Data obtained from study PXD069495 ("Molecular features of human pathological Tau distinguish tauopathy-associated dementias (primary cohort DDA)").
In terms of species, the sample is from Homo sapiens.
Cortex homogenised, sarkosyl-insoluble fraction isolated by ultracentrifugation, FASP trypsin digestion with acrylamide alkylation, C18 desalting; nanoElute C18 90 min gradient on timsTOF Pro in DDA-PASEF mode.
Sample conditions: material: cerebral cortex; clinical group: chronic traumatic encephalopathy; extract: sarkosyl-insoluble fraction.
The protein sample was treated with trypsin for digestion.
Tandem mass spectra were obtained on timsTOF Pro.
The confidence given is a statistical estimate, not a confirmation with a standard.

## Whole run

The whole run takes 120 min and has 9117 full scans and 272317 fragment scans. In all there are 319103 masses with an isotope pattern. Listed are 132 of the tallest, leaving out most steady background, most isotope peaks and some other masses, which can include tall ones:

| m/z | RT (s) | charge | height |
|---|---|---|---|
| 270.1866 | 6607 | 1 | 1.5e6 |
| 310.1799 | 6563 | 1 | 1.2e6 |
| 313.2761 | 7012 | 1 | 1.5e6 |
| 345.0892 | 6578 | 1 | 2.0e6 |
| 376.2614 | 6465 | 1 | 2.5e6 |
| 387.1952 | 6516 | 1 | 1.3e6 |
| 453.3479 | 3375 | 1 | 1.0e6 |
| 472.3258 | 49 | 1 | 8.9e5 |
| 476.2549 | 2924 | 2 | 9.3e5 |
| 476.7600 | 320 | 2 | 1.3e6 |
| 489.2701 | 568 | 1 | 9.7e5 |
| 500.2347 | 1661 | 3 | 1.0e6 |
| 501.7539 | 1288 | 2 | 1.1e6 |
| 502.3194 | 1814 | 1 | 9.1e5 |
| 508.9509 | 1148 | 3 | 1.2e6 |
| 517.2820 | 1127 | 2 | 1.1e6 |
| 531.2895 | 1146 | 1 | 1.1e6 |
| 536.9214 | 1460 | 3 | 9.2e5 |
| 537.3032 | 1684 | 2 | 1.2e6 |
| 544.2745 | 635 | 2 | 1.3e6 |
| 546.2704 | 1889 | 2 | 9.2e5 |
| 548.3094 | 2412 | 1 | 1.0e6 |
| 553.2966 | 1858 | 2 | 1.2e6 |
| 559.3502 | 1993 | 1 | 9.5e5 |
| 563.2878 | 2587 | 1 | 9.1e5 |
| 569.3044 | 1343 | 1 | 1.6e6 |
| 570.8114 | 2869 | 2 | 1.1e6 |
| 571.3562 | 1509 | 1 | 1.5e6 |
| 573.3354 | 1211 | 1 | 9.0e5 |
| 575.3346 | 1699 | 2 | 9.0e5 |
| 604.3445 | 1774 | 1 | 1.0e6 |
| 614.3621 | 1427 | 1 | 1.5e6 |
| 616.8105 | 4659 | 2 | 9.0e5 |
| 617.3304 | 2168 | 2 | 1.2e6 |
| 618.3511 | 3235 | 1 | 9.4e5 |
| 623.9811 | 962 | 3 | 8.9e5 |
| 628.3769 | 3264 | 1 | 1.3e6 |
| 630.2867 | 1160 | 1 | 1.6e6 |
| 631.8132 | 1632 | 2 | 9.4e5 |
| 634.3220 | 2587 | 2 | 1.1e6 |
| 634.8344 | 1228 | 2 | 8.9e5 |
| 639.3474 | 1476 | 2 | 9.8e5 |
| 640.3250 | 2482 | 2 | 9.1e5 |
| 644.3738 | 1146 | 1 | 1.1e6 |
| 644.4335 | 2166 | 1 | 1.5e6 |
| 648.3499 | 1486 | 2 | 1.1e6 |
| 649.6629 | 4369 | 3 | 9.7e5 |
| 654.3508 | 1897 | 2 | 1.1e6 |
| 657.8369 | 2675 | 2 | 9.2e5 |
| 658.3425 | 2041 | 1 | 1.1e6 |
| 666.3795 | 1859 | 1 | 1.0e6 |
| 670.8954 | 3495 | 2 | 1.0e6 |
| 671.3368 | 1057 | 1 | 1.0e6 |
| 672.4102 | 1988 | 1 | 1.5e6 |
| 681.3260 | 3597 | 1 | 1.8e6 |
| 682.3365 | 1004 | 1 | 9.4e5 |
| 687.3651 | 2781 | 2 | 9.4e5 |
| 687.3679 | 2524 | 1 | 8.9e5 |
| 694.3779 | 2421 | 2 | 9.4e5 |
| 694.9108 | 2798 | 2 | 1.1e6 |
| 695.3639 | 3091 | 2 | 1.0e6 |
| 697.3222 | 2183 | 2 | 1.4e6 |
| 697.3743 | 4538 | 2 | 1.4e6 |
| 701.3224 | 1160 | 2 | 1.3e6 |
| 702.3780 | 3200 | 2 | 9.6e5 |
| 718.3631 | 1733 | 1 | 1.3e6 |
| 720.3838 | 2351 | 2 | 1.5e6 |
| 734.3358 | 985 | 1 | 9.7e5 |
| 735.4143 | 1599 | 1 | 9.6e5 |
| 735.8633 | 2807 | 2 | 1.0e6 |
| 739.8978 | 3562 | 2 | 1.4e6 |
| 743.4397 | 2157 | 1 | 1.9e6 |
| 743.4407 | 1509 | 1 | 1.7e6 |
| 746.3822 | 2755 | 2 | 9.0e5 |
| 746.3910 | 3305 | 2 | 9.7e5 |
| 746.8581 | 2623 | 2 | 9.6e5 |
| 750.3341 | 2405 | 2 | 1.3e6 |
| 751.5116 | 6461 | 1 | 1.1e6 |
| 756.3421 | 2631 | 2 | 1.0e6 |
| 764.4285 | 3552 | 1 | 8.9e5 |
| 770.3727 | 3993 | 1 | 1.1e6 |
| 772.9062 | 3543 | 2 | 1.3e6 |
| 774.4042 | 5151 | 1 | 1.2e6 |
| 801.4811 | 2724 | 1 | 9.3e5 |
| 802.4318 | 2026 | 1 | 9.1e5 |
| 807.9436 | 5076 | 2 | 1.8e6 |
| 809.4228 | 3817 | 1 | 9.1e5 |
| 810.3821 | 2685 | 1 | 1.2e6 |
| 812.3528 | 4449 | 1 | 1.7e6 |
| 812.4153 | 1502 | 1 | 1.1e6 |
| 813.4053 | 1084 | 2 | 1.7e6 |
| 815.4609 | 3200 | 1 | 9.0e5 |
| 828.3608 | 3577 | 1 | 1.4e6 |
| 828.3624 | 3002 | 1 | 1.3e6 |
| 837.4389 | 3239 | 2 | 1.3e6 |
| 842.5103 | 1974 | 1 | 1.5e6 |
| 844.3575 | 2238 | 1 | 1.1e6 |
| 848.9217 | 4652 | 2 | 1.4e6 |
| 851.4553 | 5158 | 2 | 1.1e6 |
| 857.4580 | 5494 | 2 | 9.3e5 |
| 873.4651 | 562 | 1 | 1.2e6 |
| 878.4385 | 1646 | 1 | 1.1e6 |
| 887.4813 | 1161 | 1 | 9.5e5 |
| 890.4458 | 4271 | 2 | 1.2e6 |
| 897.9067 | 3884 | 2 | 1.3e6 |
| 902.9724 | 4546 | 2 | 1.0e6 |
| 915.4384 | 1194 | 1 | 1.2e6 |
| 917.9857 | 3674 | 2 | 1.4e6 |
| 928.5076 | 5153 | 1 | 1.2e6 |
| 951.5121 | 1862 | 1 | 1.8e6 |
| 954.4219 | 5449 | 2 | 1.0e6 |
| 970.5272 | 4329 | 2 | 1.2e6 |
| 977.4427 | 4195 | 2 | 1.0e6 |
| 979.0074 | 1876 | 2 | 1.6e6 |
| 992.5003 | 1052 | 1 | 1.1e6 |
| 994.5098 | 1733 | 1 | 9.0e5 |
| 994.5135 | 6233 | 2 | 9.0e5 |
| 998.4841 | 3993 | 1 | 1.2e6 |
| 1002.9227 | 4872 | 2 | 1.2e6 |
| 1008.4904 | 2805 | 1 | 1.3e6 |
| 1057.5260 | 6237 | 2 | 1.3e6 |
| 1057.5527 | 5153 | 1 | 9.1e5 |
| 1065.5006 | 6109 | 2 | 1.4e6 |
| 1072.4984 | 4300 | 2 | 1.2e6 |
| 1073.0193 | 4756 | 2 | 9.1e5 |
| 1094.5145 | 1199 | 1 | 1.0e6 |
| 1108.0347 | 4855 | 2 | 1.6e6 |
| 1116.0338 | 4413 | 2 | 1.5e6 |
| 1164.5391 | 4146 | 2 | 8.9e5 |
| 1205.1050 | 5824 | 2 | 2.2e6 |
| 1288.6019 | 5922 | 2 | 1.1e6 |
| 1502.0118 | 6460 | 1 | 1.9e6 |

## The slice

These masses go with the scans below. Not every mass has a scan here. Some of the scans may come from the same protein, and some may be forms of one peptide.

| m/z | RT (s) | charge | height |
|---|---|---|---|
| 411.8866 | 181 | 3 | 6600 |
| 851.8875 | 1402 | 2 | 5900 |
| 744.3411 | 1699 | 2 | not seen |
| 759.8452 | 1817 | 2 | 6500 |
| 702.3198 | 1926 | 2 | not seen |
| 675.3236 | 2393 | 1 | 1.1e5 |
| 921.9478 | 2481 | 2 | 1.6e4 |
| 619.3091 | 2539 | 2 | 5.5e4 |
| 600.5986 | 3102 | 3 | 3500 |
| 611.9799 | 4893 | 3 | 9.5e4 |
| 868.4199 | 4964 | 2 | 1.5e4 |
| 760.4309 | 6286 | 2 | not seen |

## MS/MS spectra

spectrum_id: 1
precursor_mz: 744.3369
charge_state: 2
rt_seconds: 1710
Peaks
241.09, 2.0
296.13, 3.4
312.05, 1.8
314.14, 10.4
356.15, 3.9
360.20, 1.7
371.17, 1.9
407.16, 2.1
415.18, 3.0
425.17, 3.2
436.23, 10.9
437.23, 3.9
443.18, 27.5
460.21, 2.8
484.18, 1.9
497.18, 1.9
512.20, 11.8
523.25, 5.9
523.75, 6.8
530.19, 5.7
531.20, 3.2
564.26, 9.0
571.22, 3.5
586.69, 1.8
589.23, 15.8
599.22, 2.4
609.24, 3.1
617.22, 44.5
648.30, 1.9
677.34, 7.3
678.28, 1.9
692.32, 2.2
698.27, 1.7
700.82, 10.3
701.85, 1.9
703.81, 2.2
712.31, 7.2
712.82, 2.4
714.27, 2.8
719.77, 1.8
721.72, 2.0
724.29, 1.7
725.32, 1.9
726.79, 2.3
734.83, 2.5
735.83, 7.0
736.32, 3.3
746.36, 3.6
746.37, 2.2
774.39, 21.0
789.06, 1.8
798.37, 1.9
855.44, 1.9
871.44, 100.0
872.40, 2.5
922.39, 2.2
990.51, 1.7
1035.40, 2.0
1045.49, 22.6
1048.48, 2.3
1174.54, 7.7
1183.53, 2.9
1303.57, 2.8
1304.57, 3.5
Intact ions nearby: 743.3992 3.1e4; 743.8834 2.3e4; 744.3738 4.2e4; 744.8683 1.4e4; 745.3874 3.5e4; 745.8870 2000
Top candidate: SPEEC(pam)PPLC(pam)SQR
ID confidence: firm, 99%
Fragment annotation: 871.44 y(7), 617.22 b(5), 443.18 b(4), 1045.49 y(8), 774.39 y(6), 589.23 a(5), 436.23 y(7)²⁺, 314.14 b(3), 700.82 y(11)²⁺, 564.26 y(4), 1174.54 y(9), 677.34 y(5), 735.83 prec-NH3²⁺, 523.75 y(8)²⁺ M+1, 523.25 y(8)²⁺, 356.15 PEE internal, 1304.57 y(10) M+1, 296.13 b(3)-H2O, 425.17 b(4)-H2O, 415.18 a(4), 714.27 b(6), 1303.57 y(10)

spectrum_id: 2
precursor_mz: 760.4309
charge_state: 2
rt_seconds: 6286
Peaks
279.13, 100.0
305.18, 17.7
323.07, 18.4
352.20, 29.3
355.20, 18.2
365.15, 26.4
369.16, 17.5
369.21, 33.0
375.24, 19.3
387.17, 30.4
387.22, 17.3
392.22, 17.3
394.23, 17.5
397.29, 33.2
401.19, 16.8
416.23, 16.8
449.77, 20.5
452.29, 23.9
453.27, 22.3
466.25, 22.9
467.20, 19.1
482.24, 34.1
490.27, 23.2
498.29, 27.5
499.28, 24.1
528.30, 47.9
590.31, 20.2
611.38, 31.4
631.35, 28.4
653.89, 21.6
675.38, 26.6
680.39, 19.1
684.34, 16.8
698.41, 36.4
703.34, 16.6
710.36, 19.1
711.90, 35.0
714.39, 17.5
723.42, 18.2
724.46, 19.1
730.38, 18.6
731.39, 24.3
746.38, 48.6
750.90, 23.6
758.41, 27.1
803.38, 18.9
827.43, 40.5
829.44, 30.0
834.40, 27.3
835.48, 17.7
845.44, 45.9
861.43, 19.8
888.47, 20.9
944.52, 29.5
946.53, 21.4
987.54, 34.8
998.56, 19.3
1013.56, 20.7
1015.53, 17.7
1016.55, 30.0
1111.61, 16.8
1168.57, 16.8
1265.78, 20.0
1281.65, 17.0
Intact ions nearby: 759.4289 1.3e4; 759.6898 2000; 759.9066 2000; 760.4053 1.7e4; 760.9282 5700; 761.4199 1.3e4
Top candidate: SVMSIIDVVAILPY
ID confidence: tentative, 50%
Also possible: SVMSLIDVVAILPY (tentative, 50%)
These differ only by I and L, which have the same mass.
Fragment annotation (best match): 279.13 y(2), 746.38 b(7), 845.44 b(8), 827.43 b(8)-H2O, 397.29 VAIL internal, 387.17 b(4)-H2O, 944.52 b(9), 631.35 b(6), 1015.53 b(10), 392.22 y(3)

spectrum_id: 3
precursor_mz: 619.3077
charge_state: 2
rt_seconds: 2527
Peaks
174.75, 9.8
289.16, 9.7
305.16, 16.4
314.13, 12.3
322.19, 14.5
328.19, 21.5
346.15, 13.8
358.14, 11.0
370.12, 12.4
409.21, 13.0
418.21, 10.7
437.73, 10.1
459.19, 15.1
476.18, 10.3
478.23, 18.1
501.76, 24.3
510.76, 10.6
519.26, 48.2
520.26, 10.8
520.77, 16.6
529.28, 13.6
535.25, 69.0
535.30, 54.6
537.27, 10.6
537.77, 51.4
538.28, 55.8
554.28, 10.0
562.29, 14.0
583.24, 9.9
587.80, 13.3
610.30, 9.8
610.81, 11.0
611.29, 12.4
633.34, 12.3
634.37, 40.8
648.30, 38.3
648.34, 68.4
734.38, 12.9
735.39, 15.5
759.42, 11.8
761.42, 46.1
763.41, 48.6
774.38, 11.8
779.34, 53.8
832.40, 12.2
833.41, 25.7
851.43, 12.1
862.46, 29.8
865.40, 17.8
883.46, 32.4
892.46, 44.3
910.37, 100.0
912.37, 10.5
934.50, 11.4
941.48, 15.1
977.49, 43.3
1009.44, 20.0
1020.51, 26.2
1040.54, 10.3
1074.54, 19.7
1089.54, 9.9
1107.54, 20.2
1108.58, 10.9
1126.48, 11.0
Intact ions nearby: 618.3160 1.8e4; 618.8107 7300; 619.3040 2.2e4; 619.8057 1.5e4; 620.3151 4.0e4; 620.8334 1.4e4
Top candidate: YPDTLLGSSER
ID confidence: firm, 99%
Fragment annotation: 535.25 y(5), 648.34 y(6), 537.77 y(10)²⁺, 761.42 y(7), 977.49 y(9), 862.46 y(8), 1074.54 y(10), 478.23 y(4), 459.19 b(4)-H2O, 314.13 PDT internal, 358.14 b(3)-H2O, 610.30 prec-H2O²⁺

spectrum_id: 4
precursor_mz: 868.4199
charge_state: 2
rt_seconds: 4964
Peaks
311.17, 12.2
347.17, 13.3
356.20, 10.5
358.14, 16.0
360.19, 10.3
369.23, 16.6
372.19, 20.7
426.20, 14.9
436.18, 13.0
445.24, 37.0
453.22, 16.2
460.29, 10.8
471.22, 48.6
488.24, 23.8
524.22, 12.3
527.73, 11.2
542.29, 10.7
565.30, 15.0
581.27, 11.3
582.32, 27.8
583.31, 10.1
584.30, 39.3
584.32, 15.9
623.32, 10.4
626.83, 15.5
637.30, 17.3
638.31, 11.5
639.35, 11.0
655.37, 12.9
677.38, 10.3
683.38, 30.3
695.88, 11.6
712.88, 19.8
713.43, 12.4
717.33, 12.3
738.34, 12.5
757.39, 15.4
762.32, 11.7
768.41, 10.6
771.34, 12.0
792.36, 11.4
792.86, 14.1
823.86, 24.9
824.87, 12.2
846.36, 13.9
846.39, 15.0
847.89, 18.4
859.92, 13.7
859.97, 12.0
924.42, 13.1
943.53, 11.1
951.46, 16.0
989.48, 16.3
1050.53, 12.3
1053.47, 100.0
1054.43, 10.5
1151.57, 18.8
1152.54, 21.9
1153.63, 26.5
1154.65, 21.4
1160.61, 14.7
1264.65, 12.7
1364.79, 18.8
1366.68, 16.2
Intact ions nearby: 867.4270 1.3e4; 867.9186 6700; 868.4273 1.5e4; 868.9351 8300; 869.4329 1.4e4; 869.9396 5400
Top candidate: LDGGQLVWETLM(ox)DSR
ID confidence: good, 90%
Fragment annotation: 1053.47 y(8), 471.22 b(5), 584.30 b(6), 683.38 b(7), 1152.54 y(9), 637.30 y(5), 453.22 b(5)-H2O, 859.92 prec-NH3²⁺, 738.34 y(6), 524.22 y(4), 717.33 y(12)-NH3²⁺
Likely co-fragmented peptide: SILGTLTVEQIYQDR (2+), giving 581.27 y(4), 951.46 y(7), 1050.53 y(8), 1151.57 y(9), 1264.65 y(10)

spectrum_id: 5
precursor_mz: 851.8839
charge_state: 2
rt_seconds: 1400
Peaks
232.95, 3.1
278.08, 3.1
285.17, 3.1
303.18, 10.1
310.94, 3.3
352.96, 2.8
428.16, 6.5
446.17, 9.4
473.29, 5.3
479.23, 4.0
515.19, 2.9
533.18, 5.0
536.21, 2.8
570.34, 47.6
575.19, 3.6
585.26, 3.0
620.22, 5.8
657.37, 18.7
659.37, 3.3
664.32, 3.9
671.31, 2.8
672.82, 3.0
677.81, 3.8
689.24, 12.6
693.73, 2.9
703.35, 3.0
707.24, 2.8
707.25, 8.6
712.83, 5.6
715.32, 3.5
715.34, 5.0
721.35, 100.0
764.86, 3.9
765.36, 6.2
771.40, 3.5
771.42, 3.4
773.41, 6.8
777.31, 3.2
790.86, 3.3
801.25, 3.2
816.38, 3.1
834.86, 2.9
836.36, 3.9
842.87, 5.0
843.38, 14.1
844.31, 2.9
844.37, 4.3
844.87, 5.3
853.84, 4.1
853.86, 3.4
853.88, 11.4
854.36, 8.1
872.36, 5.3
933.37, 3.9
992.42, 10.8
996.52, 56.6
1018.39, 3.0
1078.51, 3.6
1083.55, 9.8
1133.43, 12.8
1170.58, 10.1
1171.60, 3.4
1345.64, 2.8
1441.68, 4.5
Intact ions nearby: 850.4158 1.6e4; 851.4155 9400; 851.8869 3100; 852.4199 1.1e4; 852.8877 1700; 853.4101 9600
Top candidate: C(pam)SPC(pam)SSPQNSPGLQR
ID confidence: firm, 99%
Fragment annotation: 721.35 y(13)²⁺, 996.52 y(9), 570.34 y(5), 657.37 y(6), 843.38 prec-NH3²⁺, 1133.43 b(10), 689.24 b(6)-H2O, 303.18 y(2), 1170.58 y(11), 1083.55 y(10), 446.17 SPC(pam)S internal, 707.25 b(6), 765.36 y(14)²⁺ M+1, 620.22 b(5), 712.83 y(13)-NH3²⁺, 473.29 y(4), 842.87 prec-H2O²⁺, 533.18 b(4), 1441.68 y(13), 664.32 y(12)-NH3²⁺, 764.86 y(14)²⁺, 771.42 y(7), 285.17 y(2)-H2O, 672.82 y(12)²⁺

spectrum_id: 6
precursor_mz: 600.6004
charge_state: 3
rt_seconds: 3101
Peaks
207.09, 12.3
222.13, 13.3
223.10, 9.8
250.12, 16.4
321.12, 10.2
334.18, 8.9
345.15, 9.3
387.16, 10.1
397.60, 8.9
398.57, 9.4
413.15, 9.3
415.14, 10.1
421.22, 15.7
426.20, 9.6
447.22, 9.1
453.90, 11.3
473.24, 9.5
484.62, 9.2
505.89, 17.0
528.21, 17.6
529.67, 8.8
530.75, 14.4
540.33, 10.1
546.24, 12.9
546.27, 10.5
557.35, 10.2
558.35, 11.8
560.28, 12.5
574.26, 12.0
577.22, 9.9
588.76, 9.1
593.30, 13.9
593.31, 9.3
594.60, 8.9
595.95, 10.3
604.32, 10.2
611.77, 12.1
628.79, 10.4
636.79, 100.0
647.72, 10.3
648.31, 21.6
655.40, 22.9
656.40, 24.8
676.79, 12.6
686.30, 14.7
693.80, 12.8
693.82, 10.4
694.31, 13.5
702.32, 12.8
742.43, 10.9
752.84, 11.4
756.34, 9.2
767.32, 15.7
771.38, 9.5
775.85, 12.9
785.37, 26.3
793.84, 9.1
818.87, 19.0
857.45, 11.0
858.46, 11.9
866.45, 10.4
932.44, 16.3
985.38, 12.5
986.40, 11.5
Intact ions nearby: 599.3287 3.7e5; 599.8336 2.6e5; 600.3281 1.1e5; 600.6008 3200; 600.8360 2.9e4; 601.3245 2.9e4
Top candidate: YSYNPDQFHNMDLR
ID confidence: firm, 99%
Fragment annotation: 636.79 y(10)²⁺, 785.37 y(6), 648.31 y(5), 818.87 y(13)²⁺, 528.21 b(4), 932.44 y(7), 530.75 y(8)²⁺, 546.24 y(13)³⁺, 693.82 y(11)²⁺, 223.10 a(2), 594.60 prec-H2O³⁺

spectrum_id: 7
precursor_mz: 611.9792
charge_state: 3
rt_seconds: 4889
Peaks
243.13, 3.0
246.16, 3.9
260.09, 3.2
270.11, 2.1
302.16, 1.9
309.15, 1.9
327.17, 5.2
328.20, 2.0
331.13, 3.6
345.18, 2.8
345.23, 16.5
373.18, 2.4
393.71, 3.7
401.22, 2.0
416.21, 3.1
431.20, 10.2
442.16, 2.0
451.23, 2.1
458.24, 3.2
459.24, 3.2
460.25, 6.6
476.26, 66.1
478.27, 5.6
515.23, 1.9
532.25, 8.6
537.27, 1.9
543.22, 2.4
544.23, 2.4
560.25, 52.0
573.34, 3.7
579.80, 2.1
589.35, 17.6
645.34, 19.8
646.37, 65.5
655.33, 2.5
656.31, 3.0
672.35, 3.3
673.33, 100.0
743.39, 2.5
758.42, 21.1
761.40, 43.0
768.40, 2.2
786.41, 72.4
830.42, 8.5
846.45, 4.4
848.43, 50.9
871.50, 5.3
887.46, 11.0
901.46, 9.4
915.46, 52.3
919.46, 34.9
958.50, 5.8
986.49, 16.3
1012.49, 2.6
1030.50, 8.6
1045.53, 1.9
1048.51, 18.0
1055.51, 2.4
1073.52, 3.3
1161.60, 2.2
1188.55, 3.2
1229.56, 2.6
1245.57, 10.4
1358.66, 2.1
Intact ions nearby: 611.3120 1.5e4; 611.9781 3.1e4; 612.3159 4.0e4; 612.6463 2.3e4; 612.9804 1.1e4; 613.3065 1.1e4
Top candidate: FSVRVNS(fo)TELFHVDR
ID confidence: speculative, 25%
Also possible: FSVRVNST(fo)ELFHVDR (speculative, 10%); something else (fair, 65%)
Positional isomers that this scan does not fully resolve.
Fragment annotation (best match): 673.33 y(5), 786.41 y(6), 915.46 y(7), 919.46 b(8), 1048.51 b(9), 589.35 b(5), 1245.57 y(10), 901.46 b(8)-H2O, 1030.50 b(9)-H2O, 830.42 b(14)²⁺, 393.71 y(6)²⁺, 331.13 NS(fo)T internal, 458.24 y(7)²⁺, 243.13 EL internal, 656.31 y(5)-NH3, 655.33 y(5)-H2O, 768.40 y(6)-H2O, 1161.60 b(10), 451.23 b(8)-H2O²⁺

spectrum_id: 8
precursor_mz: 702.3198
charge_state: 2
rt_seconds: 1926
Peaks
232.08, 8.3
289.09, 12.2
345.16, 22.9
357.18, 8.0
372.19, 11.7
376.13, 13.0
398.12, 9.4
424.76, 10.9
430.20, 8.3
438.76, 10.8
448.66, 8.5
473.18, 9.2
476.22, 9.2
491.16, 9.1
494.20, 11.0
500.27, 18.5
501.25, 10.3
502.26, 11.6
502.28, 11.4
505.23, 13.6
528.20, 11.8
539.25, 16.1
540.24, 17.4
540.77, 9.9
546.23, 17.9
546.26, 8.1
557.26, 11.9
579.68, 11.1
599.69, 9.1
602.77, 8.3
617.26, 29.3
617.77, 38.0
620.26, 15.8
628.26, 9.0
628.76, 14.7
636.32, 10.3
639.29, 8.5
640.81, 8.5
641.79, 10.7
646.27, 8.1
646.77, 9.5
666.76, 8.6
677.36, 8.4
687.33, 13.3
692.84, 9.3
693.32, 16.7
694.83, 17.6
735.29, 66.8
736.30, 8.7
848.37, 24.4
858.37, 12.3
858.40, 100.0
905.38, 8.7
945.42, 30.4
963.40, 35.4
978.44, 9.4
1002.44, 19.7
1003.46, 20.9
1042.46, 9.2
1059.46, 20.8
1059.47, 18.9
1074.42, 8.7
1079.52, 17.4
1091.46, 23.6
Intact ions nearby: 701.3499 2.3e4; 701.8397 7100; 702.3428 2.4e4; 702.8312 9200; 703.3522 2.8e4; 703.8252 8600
Top candidate: LGC(pam)GGSPC(pam)SPMPR
ID confidence: firm, 99%
Fragment annotation: 858.40 y(7), 617.77 y(11)²⁺ M+1, 945.42 y(8), 617.26 y(11)²⁺, 345.16 b(3), 1003.46 y(9) M+1, 1002.44 y(9), 1059.47 y(10), 500.27 y(4), 546.23 b(6), 693.32 prec-H2O²⁺, 289.09 GC(pam)G internal, 1042.46 y(10)-NH3

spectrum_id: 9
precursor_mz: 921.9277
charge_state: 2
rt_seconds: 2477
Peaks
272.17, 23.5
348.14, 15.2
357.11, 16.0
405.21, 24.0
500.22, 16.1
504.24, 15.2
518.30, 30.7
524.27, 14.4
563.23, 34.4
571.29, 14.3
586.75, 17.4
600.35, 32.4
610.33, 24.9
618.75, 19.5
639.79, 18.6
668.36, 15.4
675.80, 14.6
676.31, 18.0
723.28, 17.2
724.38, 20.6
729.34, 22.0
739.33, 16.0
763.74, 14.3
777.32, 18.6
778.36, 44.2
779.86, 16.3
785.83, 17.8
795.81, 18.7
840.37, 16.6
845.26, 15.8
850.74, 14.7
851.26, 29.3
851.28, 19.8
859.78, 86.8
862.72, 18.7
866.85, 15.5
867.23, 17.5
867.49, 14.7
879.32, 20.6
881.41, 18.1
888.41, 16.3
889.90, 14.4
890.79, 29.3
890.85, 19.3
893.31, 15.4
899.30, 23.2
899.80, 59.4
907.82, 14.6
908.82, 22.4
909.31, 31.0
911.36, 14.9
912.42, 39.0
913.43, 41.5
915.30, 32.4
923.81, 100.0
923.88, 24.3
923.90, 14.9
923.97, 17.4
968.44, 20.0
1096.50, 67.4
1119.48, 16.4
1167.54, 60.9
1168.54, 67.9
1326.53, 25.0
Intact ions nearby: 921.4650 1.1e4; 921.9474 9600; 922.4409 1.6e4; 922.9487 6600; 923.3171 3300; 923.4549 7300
Top candidate: WTQM(ox)LAGAEDGGPGPSPR
ID confidence: good, 90%
Fragment annotation: 1168.54 y(13) M+1, 1096.50 y(12), 1167.54 y(13), 778.36 y(16)²⁺, 913.43 prec-NH3²⁺, 563.23 b(4), 610.33 y(6), 272.17 y(2), 729.34 b(6)-H2O, 724.38 y(8), 968.44 y(10), 676.31 b(5), 1119.48 b(10)

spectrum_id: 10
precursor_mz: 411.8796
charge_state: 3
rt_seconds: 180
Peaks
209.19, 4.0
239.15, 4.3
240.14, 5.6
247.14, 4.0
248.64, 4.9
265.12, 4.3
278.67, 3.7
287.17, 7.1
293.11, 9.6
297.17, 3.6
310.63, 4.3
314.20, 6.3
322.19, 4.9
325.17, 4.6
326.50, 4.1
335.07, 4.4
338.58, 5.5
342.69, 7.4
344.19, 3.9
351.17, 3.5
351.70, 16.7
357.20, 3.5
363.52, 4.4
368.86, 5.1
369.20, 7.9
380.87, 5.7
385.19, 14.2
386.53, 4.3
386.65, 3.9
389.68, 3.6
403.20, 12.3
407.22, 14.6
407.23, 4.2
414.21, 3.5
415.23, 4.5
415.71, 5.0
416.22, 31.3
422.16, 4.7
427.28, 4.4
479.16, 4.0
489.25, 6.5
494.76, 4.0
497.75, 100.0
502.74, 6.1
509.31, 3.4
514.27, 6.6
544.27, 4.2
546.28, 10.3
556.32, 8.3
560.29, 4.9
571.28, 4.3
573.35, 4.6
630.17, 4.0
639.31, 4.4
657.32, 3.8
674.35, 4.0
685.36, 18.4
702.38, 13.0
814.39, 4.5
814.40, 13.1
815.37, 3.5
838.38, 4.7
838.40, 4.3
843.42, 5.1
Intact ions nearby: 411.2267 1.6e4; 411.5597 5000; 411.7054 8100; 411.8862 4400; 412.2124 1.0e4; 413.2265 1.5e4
Top candidate: (pyro)-QKYEEEIRR
ID confidence: firm, 98%
Fragment annotation: 497.75 y(7)²⁺, 416.22 y(6)²⁺, 685.36 y(5)-NH3, 351.70 y(5)²⁺, 407.22 y(6)-H2O²⁺, 385.19 b(3)-H2O, 814.40 y(6)-NH3, 702.38 y(5), 403.20 b(3), 293.11 YE internal, 556.32 y(4)-NH3, 342.69 y(5)-H2O²⁺, 287.17 y(4)²⁺, 489.25 y(7)-NH3²⁺, 314.20 y(2)-NH3, 240.14 b(2), 422.16 YEE internal, 573.35 y(4), 427.28 y(3)-NH3, 265.12 YE-CO internal, 386.65 b(6)-H2O²⁺, 278.67 y(4)-NH3²⁺

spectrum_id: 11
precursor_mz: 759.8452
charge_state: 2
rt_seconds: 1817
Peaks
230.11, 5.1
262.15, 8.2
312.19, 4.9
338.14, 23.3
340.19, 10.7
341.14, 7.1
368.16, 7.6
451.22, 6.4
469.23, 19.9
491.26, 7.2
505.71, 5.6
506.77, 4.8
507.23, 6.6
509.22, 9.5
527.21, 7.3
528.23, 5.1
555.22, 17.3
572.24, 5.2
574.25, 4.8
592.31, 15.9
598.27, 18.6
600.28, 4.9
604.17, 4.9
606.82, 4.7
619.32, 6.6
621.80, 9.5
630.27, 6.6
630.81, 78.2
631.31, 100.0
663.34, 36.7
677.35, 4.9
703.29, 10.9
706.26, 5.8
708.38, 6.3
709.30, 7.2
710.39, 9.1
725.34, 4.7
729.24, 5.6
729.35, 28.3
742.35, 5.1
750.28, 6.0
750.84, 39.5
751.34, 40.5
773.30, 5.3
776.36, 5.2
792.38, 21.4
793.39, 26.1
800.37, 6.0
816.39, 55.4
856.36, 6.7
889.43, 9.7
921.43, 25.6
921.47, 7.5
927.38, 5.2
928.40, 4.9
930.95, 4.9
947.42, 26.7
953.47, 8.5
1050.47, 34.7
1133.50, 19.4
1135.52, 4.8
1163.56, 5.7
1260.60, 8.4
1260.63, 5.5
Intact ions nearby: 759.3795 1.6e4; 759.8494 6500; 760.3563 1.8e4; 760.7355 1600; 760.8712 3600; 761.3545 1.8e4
Top candidate: EEPLEEEATTQSR
ID confidence: firm, 99%
Fragment annotation: 631.31 y(11)²⁺ M+1, 630.81 y(11)²⁺, 751.34 prec-NH3²⁺, 750.84 prec-H2O²⁺, 663.34 y(6), 1050.47 y(9), 921.43 y(8), 338.14 b(3)-H2O, 792.38 y(7), 469.23 b(4), 598.27 b(5), 592.31 y(5), 340.19 EPL internal, 621.80 y(11)-H2O²⁺, 1260.60 y(11), 262.15 y(2), 491.26 y(4), 709.30 b(6)-H2O, 856.36 b(7), 451.22 b(4)-H2O, 1163.56 y(10), 927.38 b(8)

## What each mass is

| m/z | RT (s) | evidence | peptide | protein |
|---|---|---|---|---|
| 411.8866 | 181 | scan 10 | (pyro)-QKYEEEIRR | KIF5A |
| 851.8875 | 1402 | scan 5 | C(pam)SPC(pam)SSPQNSPGLQR | HECW1 |
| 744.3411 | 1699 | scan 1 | SPEEC(pam)PPLC(pam)SQR | MEGF8 |
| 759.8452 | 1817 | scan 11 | EEPLEEEATTQSR | HECW1 |
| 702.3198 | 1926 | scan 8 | LGC(pam)GGSPC(pam)SPMPR | MEGF8 |
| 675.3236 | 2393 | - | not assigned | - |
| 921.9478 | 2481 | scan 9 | WTQM(ox)LAGAEDGGPGPSPR | MEGF8 |
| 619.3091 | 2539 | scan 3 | YPDTLLGSSER | KCND2 |
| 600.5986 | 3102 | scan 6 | YSYNPDQFHNMDLR | HECW1 |
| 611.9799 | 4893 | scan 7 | FSVRVNS(fo)TELFHVDR (only a guess) | MEGF8, if the peptide is right |
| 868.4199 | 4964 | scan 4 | LDGGQLVWETLM(ox)DSR | MEGF8 |
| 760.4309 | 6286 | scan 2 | SVMSIIDVVAILPY (I or L uncertain) | KCND2 (or a close relative) |

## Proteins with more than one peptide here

- Scans 1, 4, 8 and 9: 4 peptides of Multiple epidermal growth factor-like domains protein 8 (MEGF8, Q7Z7M0). These scans cover residues 942-953, 1484-1498, 1549-1566 and 1908-1920 of its 2845 residues. Scan 7 may belong here too.
- Scans 2 and 3: 2 peptides of A-type voltage-gated potassium channel KCND2 (KCND2, Q9NZV8). These scans cover residues 62-72 and 260-273 of its 630 residues. 1 of the peptides could also come from a close relative.
- Scans 5, 6 and 11: 3 peptides of E3 ubiquitin-protein ligase HECW1 (HECW1, Q76N89). These scans cover residues 41-54, 484-496 and 1200-1214 of its 1606 residues.